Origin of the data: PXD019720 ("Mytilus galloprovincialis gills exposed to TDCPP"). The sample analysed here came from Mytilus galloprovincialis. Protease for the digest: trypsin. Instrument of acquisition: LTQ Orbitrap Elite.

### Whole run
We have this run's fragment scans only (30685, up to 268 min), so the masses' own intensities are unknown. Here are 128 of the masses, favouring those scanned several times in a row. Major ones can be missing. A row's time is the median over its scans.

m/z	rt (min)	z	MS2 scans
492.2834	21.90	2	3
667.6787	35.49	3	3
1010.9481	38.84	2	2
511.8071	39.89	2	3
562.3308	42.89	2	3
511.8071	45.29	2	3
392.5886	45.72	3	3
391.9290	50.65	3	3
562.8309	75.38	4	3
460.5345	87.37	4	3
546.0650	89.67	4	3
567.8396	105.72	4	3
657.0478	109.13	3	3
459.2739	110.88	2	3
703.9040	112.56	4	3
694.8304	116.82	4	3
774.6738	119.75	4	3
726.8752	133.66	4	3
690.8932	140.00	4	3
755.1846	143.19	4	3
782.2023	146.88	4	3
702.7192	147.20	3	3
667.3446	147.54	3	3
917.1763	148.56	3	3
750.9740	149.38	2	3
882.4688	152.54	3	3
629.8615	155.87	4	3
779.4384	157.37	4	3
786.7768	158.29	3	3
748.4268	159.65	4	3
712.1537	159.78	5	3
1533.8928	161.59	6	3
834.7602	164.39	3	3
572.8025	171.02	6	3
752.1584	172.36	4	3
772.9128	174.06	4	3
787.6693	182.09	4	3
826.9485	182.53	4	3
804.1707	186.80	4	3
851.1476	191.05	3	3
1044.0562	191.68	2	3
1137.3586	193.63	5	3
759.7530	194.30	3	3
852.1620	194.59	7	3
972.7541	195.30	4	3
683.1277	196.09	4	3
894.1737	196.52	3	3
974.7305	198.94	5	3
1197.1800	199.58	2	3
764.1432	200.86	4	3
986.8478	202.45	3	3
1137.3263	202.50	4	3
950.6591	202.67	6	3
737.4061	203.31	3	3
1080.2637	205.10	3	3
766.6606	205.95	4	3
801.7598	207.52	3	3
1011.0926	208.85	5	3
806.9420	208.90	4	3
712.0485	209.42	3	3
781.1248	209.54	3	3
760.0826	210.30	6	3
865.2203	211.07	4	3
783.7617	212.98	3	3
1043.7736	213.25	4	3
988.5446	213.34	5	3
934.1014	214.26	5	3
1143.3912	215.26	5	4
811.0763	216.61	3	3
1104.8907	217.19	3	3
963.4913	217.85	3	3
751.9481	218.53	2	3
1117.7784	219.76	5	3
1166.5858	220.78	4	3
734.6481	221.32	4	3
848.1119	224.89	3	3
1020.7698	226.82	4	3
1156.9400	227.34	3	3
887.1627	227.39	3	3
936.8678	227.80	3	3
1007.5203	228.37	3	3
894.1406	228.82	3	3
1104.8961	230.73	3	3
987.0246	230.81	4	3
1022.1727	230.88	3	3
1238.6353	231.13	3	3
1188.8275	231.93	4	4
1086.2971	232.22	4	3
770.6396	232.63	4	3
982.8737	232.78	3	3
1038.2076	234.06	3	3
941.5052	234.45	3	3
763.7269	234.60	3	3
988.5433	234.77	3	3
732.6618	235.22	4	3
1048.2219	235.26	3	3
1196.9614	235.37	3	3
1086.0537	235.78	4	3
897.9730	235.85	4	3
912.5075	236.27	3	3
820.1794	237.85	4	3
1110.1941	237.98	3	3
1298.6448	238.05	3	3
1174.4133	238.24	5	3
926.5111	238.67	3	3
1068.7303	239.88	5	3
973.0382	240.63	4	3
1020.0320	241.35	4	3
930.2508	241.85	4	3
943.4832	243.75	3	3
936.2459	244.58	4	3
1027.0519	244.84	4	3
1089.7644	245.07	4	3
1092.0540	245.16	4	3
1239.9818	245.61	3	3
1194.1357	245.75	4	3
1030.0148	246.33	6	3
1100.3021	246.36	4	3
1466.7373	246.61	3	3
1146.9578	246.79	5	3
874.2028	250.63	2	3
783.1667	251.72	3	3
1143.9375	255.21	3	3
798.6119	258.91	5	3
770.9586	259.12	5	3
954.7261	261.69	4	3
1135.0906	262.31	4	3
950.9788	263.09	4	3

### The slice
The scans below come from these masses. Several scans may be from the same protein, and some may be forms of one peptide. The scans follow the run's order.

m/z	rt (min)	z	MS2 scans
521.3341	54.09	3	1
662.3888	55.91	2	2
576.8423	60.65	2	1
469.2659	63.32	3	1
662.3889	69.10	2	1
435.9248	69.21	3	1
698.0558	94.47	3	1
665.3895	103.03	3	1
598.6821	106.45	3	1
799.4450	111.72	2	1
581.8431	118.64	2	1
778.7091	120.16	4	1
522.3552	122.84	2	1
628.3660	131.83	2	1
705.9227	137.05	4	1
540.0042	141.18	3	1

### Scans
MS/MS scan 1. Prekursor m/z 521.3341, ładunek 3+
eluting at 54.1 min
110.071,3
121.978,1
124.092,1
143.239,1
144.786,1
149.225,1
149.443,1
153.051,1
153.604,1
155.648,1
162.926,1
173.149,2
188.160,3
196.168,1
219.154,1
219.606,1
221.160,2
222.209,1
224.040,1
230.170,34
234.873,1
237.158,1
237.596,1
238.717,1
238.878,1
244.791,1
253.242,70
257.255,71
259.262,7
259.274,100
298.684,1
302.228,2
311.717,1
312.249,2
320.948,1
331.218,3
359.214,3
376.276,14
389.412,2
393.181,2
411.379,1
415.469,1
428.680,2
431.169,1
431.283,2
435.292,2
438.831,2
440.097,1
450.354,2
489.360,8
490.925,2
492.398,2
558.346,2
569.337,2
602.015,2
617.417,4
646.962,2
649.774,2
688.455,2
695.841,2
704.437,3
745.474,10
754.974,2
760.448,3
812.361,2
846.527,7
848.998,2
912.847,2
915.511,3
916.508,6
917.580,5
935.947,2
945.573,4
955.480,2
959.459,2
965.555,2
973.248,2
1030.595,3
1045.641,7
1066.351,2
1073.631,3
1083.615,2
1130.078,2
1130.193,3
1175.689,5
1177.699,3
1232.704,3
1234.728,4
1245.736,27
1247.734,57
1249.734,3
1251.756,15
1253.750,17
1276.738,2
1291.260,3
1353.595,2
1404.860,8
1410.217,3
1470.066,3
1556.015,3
What each peak is: 376.276 (y1 +K(+229.16)) | 489.360 (y2 +I) | 617.417 (y3 +Q) | 688.455 (y4 +A) | 745.474 (y5 +G) | 846.527 (y6 +T) | 359.214 (b1 +(+229.16)-E) | 945.573 (b5) | 1073.631 (b6 +Q) | 331.218 (a1) | 917.580 (a5) | 1045.641 (a6) | 230.170 (intact tag)
Proposed peptide: (+229.16)-EK(+229.16)TGAQIK(+229.16)
Match probability: 90%

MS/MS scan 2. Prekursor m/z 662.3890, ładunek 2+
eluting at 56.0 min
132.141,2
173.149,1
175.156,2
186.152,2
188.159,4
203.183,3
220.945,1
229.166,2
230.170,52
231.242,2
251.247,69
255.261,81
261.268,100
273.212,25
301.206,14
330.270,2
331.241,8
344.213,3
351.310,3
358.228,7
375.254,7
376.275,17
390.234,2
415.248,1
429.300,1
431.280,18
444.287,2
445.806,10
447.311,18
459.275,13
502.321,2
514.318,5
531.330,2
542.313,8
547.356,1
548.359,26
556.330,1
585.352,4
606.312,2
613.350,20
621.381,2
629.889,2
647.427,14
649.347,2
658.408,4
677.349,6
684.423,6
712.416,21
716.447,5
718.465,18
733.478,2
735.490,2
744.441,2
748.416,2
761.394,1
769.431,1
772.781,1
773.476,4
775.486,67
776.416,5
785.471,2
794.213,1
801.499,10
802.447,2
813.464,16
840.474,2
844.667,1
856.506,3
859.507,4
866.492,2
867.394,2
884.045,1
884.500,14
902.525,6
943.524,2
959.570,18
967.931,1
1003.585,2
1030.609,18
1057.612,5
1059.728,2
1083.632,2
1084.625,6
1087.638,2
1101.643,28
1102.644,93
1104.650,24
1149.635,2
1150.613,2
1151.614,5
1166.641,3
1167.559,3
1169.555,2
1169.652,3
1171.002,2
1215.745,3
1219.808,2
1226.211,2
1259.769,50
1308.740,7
What each peak is: 376.275 (y1 +K(+229.16)) | 447.311 (y2 +A) | 548.359 (y3 +T) | 647.427 (y4 +V) | 718.465 (y5 +A) | 301.206 (b1 +(+229.16)-A) | 358.228 (b2 +G) | 459.275 (b3 +T) | 606.312 (b4 +M(+15.99)) | 677.349 (b5 +A) | 776.416 (b6 +V) | 429.300 (y2-H2O) | 531.330 (y3-NH3) | 801.499 (y6-CH4SO) | 959.570 (y8-CH4SO) | 542.313 (b4-CH4SO) | 613.350 (b5-CH4SO) | 712.416 (b6-CH4SO) | 813.464 (b7-CH4SO) | 884.500 (b8-CH4SO) | 273.212 (a1) | 431.280 (a3) | 748.416 (a6) | 230.170 (intact tag)
Proposed peptide: (+229.16)-AGTM(+15.99)AVTAK(+229.16)
Match probability: 99%

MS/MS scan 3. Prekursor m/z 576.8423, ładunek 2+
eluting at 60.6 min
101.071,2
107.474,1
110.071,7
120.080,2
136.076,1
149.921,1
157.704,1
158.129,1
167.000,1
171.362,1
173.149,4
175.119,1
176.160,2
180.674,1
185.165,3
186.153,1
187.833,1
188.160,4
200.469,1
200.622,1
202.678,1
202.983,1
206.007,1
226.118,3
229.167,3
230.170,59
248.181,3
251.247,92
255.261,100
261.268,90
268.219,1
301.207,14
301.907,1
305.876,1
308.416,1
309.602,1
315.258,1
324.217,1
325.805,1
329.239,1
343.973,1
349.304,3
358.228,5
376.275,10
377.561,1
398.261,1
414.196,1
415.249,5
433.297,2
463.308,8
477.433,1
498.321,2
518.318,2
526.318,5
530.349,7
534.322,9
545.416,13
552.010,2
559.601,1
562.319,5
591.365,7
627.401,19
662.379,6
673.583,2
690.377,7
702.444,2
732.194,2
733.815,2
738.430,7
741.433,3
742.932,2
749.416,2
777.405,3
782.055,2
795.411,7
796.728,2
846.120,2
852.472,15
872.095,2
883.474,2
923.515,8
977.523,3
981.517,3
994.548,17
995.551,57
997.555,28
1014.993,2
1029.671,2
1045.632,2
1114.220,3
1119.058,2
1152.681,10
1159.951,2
What each peak is: 376.275 (y1 +K(+229.16)) | 463.308 (y2 +S) | 591.365 (y3 +Q) | 738.430 (y4 +F) | 852.472 (y6 +GG) | 301.207 (b1 +(+229.16)-A) | 358.228 (b2 +G) | 415.249 (b3 +G) | 562.319 (b4 +F) | 690.377 (b5 +Q) | 777.405 (b6 +S) | 534.322 (a4) | 662.379 (a5) | 749.416 (a6) | 1152.681 (prec) | 101.071 (imm(Q)) | 120.080 (imm(F)) | 230.170 (intact tag)
Proposed peptide: (+229.16)-AGGFQSK(+229.16)
Match probability: 90%

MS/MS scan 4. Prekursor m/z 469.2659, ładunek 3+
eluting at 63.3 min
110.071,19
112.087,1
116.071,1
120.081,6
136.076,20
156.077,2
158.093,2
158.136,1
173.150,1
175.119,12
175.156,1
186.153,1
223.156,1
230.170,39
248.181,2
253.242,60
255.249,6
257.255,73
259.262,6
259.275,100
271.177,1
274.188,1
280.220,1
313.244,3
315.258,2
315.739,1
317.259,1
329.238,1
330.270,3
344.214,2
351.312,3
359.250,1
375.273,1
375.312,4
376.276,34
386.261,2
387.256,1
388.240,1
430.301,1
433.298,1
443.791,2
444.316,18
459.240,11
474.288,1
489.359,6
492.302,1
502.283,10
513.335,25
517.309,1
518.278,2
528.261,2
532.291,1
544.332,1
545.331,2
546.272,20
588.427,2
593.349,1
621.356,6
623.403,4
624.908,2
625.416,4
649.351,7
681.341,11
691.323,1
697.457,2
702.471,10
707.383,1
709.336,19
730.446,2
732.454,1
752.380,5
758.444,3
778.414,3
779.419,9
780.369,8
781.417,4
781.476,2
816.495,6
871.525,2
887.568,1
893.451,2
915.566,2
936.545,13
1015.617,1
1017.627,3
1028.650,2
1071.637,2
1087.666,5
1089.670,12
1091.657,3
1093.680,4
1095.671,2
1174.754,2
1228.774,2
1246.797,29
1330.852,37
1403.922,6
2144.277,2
What each peak is: 376.276 (y1 +K(+229.16)) | 513.335 (y2 +H) | 697.457 (y4 +AL) | 344.214 (b1 +(+229.16)-N) | 459.240 (b2 +D) | 546.272 (b3 +S) | 709.336 (b4 +Y) | 780.369 (b5 +A) | 893.451 (b6 +L) | 359.250 (y1-NH3) | 528.261 (b3-H2O) | 691.323 (b4-H2O) | 518.278 (a3) | 681.341 (a4) | 752.380 (a5) | 110.071 (imm(H)) | 136.076 (imm(Y)) | 230.170 (intact tag)
Proposed peptide: (+229.16)-NDSYALHK(+229.16)
Match probability: 99%

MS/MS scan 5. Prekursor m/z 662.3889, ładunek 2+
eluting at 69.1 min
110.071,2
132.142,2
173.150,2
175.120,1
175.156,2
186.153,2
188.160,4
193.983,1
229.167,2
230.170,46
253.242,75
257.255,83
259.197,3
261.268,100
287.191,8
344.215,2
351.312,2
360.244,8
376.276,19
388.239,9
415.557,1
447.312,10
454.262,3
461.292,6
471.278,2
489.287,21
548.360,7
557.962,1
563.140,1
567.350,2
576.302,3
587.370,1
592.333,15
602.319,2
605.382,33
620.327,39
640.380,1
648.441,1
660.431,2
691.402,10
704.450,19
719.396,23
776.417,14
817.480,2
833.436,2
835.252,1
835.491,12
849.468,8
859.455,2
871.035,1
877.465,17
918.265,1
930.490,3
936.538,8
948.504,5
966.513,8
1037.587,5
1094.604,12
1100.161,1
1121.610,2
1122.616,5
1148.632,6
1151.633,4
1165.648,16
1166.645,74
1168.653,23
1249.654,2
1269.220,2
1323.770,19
What each peak is: 376.276 (y1 +K(+229.16)) | 447.312 (y2 +A) | 548.360 (y3 +T) | 605.382 (y4 +G) | 704.450 (y5 +V) | 835.491 (y6 +M) | 936.538 (y7 +T) | 1037.587 (y8 +T) | 287.191 (b1 +(+229.16)-G) | 388.239 (b2 +T) | 489.287 (b3 +T) | 620.327 (b4 +M) | 719.396 (b5 +V) | 776.417 (b6 +G) | 877.465 (b7 +T) | 948.504 (b8 +A) | 587.370 (y4-H2O) | 344.215 (y5-NH3^2+) | 817.480 (y6-H2O) | 471.278 (b3-H2O) | 602.319 (b4-H2O) | 859.455 (b7-H2O) | 930.490 (b8-H2O) | 259.197 (a1) | 360.244 (a2) | 461.292 (a3) | 592.333 (a4) | 691.402 (a5) | 849.468 (a7) | 1323.770 (prec) | 230.170 (intact tag)
Proposed peptide: (+229.16)-GTTMVGTAK(+229.16)
Match probability: 99%

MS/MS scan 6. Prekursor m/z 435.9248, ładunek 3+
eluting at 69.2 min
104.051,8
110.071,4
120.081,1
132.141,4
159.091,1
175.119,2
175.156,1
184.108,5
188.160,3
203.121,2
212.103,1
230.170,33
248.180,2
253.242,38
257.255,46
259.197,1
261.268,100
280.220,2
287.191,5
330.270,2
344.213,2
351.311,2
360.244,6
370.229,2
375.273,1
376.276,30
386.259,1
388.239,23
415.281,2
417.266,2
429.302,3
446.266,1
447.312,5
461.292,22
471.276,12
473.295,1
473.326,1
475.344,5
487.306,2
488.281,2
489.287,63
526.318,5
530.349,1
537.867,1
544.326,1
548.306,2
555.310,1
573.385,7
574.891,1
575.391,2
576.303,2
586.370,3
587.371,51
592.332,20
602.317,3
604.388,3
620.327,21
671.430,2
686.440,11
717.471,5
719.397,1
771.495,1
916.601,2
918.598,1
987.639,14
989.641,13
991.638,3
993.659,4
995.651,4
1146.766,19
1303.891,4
Compared with scan 5, the neutral mass is about 18.01 Da lighter. Recurring here: that scan's b1, b2, b3, b4, b5, y1 and y2. Shifted by that mass: scan 5's y3 to 530.349, y4 to 587.371, y5 to 686.440.
What each peak is: 376.276 (y1 +K(+229.16)) | 447.312 (y2 +A) | 530.349 (y3 +T(-18.01)) | 587.371 (y4 +G) | 686.440 (y5 +V) | 287.191 (b1 +(+229.16)-G) | 388.239 (b2 +T) | 489.287 (b3 +T) | 620.327 (b4 +M) | 719.397 (b5 +V) | 429.302 (y2-H2O) | 370.229 (b2-H2O) | 471.276 (b3-H2O) | 602.317 (b4-H2O) | 259.197 (a1) | 360.244 (a2) | 461.292 (a3) | 592.332 (a4) | 212.103 (internal-GT(-18.01)A) | 104.051 (imm(M)) | 230.170 (intact tag)
Proposed peptide: (+229.16)-GTTMVGT(-18.01)AK(+229.16)
Match probability: 90%

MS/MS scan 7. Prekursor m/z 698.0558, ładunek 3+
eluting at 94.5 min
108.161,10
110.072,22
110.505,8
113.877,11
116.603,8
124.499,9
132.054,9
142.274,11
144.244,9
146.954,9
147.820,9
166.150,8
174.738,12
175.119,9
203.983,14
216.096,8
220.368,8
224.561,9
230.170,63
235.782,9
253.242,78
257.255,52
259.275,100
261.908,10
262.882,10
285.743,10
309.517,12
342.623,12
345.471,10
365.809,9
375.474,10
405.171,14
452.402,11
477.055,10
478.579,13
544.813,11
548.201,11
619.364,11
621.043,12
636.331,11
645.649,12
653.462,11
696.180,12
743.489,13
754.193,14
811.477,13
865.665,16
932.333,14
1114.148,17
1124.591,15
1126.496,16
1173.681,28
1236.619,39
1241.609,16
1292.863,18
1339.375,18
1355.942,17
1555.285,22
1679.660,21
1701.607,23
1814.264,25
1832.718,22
What each peak is: nothing assigned
Proposed peptide: no peptide assigned

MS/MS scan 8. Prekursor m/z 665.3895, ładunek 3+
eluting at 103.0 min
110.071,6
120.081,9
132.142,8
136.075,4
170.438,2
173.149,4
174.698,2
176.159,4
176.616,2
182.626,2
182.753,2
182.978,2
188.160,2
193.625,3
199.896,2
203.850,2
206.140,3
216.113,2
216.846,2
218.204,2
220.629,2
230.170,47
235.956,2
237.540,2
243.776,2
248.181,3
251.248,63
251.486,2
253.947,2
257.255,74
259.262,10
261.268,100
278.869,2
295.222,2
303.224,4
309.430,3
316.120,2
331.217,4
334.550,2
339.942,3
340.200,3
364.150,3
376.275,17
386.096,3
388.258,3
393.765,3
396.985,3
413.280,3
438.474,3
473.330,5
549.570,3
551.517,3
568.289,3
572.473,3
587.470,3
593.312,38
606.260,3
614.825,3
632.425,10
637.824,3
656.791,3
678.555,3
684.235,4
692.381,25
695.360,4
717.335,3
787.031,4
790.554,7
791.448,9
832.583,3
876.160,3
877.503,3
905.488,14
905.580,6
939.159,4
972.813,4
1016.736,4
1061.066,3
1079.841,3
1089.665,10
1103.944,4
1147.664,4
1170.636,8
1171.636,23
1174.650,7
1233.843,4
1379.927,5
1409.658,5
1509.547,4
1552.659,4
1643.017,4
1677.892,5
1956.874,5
What each peak is: 376.275 (y1 +K(+229.16)) | 790.554 (y3 +GK(+229.16)) | 905.580 (y4 +N(+0.98)) | 1089.665 (y6 +PS) | 331.217 (b1 +(+229.16)-T) | 593.312 (b3 +FD) | 692.381 (b4 +V) | 791.448 (b5 +V) | 905.488 (b6 +N) | 303.224 (a1) | 120.081 (imm(F)) | 230.170 (intact tag)
Proposed peptide: (+229.16)-TFDVVNPSN(+0.98)GK(+229.16)K(+229.16)
Match probability: 90%

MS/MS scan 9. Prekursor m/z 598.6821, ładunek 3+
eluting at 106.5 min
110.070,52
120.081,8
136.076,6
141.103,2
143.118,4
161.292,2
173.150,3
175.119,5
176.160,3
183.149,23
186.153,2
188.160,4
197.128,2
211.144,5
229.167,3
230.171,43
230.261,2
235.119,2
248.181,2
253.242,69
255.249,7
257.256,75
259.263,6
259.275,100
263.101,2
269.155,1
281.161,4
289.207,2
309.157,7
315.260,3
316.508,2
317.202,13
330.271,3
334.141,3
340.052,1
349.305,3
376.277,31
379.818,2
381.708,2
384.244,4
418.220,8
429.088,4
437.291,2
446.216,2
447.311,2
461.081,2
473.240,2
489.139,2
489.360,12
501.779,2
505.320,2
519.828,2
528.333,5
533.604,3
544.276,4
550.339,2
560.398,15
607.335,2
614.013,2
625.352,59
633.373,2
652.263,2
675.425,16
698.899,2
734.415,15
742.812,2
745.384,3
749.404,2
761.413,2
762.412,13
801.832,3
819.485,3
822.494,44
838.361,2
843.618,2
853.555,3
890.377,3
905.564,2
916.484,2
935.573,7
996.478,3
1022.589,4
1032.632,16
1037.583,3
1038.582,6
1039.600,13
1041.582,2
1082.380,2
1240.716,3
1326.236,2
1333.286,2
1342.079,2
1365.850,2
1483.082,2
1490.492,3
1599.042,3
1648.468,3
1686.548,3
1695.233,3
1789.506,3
What each peak is: 376.277 (y1 +K(+229.16)) | 489.360 (y2 +I) | 560.398 (y3 +A) | 675.425 (y4 +D) | 822.494 (y5 +F) | 935.573 (y6 +I) | 1032.632 (y7 +P) | 317.202 (b1 +(+229.16)-S) | 625.352 (b4 +PPN) | 762.412 (b5 +H) | 381.708 (b5^2+) | 745.384 (b5-NH3) | 289.207 (a1) | 734.415 (a5) | 309.157 (internal-PPN) | 334.141 (internal-FDA) | 446.216 (internal-PPNH) | 473.240 (internal-PIFD) | 544.276 (internal-PIFDA) | 110.070 (imm(H)) | 120.081 (imm(F)) | 230.171 (intact tag)
Proposed peptide: (+229.16)-SPPNHPIFDAIK(+229.16)
Match probability: 99%

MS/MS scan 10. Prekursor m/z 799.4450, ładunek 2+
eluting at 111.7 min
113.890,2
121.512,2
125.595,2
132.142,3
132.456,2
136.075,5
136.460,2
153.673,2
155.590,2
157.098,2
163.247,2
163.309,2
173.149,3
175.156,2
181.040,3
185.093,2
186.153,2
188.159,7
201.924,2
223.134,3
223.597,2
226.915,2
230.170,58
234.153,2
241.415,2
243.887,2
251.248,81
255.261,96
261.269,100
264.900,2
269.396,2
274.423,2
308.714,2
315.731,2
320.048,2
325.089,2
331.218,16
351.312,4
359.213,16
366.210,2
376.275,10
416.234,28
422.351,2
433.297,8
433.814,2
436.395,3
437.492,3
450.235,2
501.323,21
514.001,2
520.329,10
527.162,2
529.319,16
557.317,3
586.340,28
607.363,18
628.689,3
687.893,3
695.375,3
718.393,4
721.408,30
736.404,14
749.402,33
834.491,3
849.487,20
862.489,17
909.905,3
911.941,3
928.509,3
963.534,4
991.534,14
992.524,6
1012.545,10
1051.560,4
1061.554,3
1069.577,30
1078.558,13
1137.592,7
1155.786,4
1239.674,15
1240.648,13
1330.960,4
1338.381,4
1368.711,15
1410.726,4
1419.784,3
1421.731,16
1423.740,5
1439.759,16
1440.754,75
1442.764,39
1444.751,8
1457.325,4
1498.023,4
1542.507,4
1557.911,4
What each peak is: 376.275 (y1 +K(+229.16)) | 433.297 (y2 +G) | 520.329 (y3 +S) | 607.363 (y4 +S) | 736.404 (y5 +E) | 849.487 (y6 +L) | 1012.545 (y7 +Y) | 1069.577 (y8 +G) | 1239.674 (y10 +GI) | 359.213 (b1 +(+229.16)-E) | 416.234 (b2 +G) | 529.319 (b3 +I) | 586.340 (b4 +G) | 749.402 (b5 +Y) | 862.489 (b6 +L) | 991.534 (b7 +E) | 1078.558 (b8 +S) | 718.393 (y5-H2O) | 1051.560 (y8-H2O) | 331.218 (a1) | 501.323 (a3) | 721.408 (a5) | 834.491 (a6) | 963.534 (a7) | 136.075 (imm(Y)) | 230.170 (intact tag)
Proposed peptide: (+229.16)-EGIGYLESSGK(+229.16)
Match probability: 99%

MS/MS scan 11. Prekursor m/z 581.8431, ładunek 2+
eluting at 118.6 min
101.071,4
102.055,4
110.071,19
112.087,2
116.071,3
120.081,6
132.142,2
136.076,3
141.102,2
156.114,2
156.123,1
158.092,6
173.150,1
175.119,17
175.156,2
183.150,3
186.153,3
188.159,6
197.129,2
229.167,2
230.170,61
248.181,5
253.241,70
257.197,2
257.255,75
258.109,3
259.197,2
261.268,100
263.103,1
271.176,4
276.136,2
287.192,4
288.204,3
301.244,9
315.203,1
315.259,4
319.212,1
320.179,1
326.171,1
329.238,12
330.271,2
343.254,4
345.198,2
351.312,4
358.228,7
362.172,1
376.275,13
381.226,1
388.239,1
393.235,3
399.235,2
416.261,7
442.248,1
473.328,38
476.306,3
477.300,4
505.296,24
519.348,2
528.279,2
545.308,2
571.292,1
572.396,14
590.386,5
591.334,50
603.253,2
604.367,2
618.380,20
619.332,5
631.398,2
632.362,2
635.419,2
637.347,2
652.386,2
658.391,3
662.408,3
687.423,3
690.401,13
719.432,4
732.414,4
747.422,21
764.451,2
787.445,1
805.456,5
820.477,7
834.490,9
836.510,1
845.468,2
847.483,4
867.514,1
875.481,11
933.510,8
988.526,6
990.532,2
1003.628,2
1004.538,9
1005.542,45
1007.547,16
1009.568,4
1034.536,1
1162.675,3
What each peak is: 175.119 (y1 +R) | 288.204 (y2 +L) | 416.261 (y3 +Q) | 545.308 (y4 +E) | 658.391 (y5 +L) | 805.456 (y6 +F) | 287.192 (b1 +(+229.16)-G) | 358.228 (b2 +A) | 505.296 (b3 +F) | 618.380 (b4 +L) | 747.422 (b5 +E) | 875.481 (b6 +Q) | 158.092 (y1-NH3) | 271.176 (y2-NH3) | 399.235 (y3-NH3) | 528.279 (y4-NH3) | 787.445 (y6-H2O) | 259.197 (a1) | 477.300 (a3) | 590.386 (a4) | 719.432 (a5) | 847.483 (a6) | 1162.675 (prec) | 101.071 (imm(Q)) | 102.055 (imm(E)) | 112.087 (imm(R-NH3)) | 120.081 (imm(F)) | 230.170 (intact tag)
Proposed peptide: (+229.16)-GAFLEQLR
Match probability: 60%
Could also be: (+229.16)-GAFLELQR (15%)
The peaks leave doubt about the order of one residue pair.

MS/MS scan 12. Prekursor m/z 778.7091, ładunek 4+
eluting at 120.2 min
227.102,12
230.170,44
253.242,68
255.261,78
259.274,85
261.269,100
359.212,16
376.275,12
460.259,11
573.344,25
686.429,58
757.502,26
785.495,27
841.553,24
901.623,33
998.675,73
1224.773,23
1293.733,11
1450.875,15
What each peak is: 376.275 (y1 +K(+229.16)) | 901.623 (y4 +PAK(+229.16)) | 998.675 (y5 +P) | 1224.773 (y7 +PE) | 1450.875 (y9 +PE) | 359.212 (b1 +(+229.16)-E) | 460.259 (b2 +T) | 573.344 (b3 +L) | 686.429 (b4 +L) | 785.495 (b5 +V) | 757.502 (a5) | 230.170 (intact tag)
Proposed peptide: (+229.16)-ETLLVM(+15.99)SGLK(+229.16)DPEPEPPAK(+229.16)K(+229.16)
Match probability: 99%

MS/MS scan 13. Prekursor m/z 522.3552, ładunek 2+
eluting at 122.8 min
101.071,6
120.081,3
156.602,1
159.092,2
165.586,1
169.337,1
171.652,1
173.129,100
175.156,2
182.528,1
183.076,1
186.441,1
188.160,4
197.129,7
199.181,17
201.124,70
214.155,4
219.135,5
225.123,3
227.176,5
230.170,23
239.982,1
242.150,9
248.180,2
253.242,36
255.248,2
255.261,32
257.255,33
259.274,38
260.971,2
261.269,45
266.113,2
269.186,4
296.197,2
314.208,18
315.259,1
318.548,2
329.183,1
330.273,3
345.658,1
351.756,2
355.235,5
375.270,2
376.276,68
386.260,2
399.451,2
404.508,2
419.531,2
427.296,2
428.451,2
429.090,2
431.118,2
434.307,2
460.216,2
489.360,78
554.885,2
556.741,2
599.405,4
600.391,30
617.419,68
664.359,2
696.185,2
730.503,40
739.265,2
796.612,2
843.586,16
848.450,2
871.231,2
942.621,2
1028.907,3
What each peak is: 376.276 (y1 +K(+229.16)) | 489.360 (y2 +L) | 617.419 (y3 +Q) | 730.503 (y4 +L) | 843.586 (y5 +L) | 201.124 (b2 +SI) | 314.208 (b3 +L) | 427.296 (b4 +L) | 599.405 (y3-H2O) | 600.391 (y3-NH3) | 296.197 (b3-H2O) | 173.129 (a2) | 199.181 (internal-IL-CO) | 214.155 (internal-LQ-CO) | 227.176 (internal-IL) | 242.150 (internal-LQ) | 355.235 (internal-LLQ) | 101.071 (imm(Q)) | 230.170 (intact tag)
Proposed peptide: SILLQLK(+229.16)
Match probability: 50%
Could also be: SLILQLK(+229.16) (50%)
The I/L forms fit the peaks equally well.

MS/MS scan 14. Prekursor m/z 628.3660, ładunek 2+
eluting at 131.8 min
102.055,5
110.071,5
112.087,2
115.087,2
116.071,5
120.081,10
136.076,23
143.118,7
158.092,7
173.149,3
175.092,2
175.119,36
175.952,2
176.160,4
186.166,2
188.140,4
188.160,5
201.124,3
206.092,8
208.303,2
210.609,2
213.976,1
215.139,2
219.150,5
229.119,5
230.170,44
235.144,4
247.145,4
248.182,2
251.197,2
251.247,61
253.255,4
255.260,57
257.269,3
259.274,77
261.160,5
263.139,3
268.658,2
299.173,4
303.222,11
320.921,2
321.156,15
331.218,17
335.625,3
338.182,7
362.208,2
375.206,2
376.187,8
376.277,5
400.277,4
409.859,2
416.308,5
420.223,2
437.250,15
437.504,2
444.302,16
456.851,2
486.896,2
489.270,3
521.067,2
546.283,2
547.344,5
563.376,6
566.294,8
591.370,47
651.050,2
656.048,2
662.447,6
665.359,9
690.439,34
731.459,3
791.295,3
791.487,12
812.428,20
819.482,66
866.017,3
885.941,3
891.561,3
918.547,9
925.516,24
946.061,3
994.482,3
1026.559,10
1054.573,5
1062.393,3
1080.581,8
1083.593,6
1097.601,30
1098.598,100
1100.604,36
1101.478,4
What each peak is: 175.119 (y1 +R) | 338.182 (y2 +Y) | 437.250 (y3 +V) | 566.294 (y4 +E) | 665.359 (y5 +V) | 812.428 (y6 +F) | 925.516 (y7 +I) | 331.218 (b1 +(+229.16)-T) | 444.302 (b2 +I) | 591.370 (b3 +F) | 690.439 (b4 +V) | 819.482 (b5 +E) | 918.547 (b6 +V) | 158.092 (y1-NH3) | 321.156 (y2-NH3) | 420.223 (y3-NH3) | 303.222 (a1) | 416.308 (a2) | 563.376 (a3) | 662.447 (a4) | 791.487 (a5) | 376.187 (internal-FVE) | 489.270 (internal-IFVE) | 102.055 (imm(E)) | 112.087 (imm(R-NH3)) | 120.081 (imm(F)) | 136.076 (imm(Y)) | 230.170 (intact tag)
Proposed peptide: (+229.16)-TIFVEVYR
Match probability: 99%

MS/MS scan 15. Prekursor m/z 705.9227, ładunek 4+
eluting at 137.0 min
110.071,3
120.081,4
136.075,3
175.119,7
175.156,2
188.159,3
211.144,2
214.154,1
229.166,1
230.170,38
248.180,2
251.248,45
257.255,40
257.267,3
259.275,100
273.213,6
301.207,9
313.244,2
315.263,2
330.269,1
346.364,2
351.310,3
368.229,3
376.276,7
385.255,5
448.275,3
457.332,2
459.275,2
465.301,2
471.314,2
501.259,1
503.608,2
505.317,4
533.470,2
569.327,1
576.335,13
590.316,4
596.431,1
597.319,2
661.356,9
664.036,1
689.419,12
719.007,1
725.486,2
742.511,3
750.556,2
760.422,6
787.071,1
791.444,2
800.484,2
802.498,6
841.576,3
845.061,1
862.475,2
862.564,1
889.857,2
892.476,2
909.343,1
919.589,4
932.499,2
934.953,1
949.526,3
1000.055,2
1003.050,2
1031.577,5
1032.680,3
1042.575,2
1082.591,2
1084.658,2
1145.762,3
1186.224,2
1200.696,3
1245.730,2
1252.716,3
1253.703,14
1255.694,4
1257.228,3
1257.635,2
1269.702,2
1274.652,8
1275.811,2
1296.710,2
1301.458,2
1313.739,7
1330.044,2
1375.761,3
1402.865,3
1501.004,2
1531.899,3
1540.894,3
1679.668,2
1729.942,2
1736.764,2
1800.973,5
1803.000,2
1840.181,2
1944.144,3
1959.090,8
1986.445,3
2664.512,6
Against scan 2, the neutral mass is about 1496.90 Da heavier. Shared peaks include scan 2's b1, b3 and y1.
What each peak is: 376.276 (y1 +K(+229.16)) | 505.317 (y2 +E) | 862.564 (y3 +K(+229.16)) | 919.589 (y4 +G) | 1032.680 (y5 +L) | 1145.762 (y6 +L) | 1402.865 (y9 +GAE) | 1531.899 (y10 +E) | 301.207 (b1 +(+229.16)-A) | 459.275 (b3 +GT) | 590.316 (b4 +M) | 661.356 (b5 +A) | 760.422 (b6 +V) | 932.499 (b8 +TA) | 1959.090 (b16) | 273.213 (a1) | 230.170 (intact tag)
Proposed peptide: (+229.16)-AGTMAVTAK(+229.16)EGAELLGK(+229.16)EK(+229.16)
Match probability: 90%

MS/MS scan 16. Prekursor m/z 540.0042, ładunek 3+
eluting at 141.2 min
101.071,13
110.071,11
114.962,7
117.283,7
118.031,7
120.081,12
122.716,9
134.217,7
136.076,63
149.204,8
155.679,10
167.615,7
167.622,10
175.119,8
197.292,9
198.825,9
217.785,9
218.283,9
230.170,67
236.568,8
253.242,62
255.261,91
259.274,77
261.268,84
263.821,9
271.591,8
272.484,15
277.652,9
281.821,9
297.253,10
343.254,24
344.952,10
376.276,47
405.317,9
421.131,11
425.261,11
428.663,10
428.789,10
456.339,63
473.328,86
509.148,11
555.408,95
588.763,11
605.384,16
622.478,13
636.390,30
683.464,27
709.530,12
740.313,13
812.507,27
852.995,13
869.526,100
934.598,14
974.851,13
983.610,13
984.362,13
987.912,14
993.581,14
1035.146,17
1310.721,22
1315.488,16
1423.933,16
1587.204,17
What each peak is: 376.276 (y1 +K(+229.16)) | 473.328 (y2 +P) | 636.390 (y3 +Y) | 343.254 (b1 +(+229.16)-I) | 456.339 (b2 +L) | 555.408 (b3 +V) | 683.464 (b4 +Q) | 812.507 (b5 +E) | 869.526 (b6 +G) | 101.071 (imm(Q)) | 136.076 (imm(Y)) | 230.170 (intact tag)
Proposed peptide: (+229.16)-ILVQEGIYPK(+229.16)
Match probability: 99%

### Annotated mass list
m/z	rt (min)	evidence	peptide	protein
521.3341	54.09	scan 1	(+229.16)-EK(+229.16)TGAQIK(+229.16)	Heterogeneous nuclear ribonucleoprotein K (A0A8B6C7D8)
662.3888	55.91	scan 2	(+229.16)-AGTM(+15.99)AVTAK(+229.16)	a variant or close relative of Uncharacterized protein (A0A8B6C5U0)
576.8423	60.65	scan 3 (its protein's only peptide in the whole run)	(+229.16)-AGGFQSK(+229.16)	Calpain, invertebrate (A0A8B6EJ71) (rests on one peptide)
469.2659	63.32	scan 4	(+229.16)-NDSYALHK(+229.16)	26S proteasome regulatory subunit T6 (A0A8B6D762)
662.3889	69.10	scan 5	(+229.16)-GTTMVGTAK(+229.16)	Uncharacterized protein (A0A8B6C5U0)
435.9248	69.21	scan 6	(+229.16)-GTTMVGT(-18.01)AK(+229.16)	Uncharacterized protein (A0A8B6C5U0)
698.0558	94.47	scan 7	unknown	-
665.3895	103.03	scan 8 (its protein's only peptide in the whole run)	(+229.16)-TFDVVNPSN(+0.98)GK(+229.16)K(+229.16)	Succinate-semialdehyde dehydrogenase (A0A8B6FPV6) (rests on one peptide)
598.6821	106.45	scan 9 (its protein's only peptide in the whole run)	(+229.16)-SPPNHPIFDAIK(+229.16)	Palmitoyltransferase (A0A8B6C6Y8) (rests on one peptide)
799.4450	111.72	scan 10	(+229.16)-EGIGYLESSGK(+229.16)	Uncharacterized protein (A0A8B6C5U0)
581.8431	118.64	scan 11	(+229.16)-GAFLEQLR (uncertain)	-
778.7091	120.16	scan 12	(+229.16)-ETLLVM(+15.99)SGLK(+229.16)DPEPEPPAK(+229.16)K(+229.16)	Uncharacterized protein (A0A8B6C5U0)
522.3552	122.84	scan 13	SILLQLK(+229.16) (I or L uncertain)	Clathrin light chain (A0A8B6DB95)
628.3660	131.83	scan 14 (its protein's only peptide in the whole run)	(+229.16)-TIFVEVYR	Blast:Synaptogenesis protein syg-2 (A0A8B6EGX5) (rests on one peptide)
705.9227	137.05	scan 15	(+229.16)-AGTMAVTAK(+229.16)EGAELLGK(+229.16)EK(+229.16)	a variant or close relative of Uncharacterized protein (A0A8B6C5U0)
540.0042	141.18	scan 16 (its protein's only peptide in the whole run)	(+229.16)-ILVQEGIYPK(+229.16)	Succinate-semialdehyde dehydrogenase (A0A8B6FPV6) (rests on one peptide)

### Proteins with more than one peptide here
- Scans 2, 5, 6, 10, 12 and 15: 5 peptides of Uncharacterized protein (MGAL_10B086790, A0A8B6C5U0) or of its close relatives.
- Scans 8 and 16: 2 peptides of Succinate-semialdehyde dehydrogenase (MGAL_10B030456, A0A8B6FPV6). These scans cover residues 59-70 and 330-339 of its 517 residues.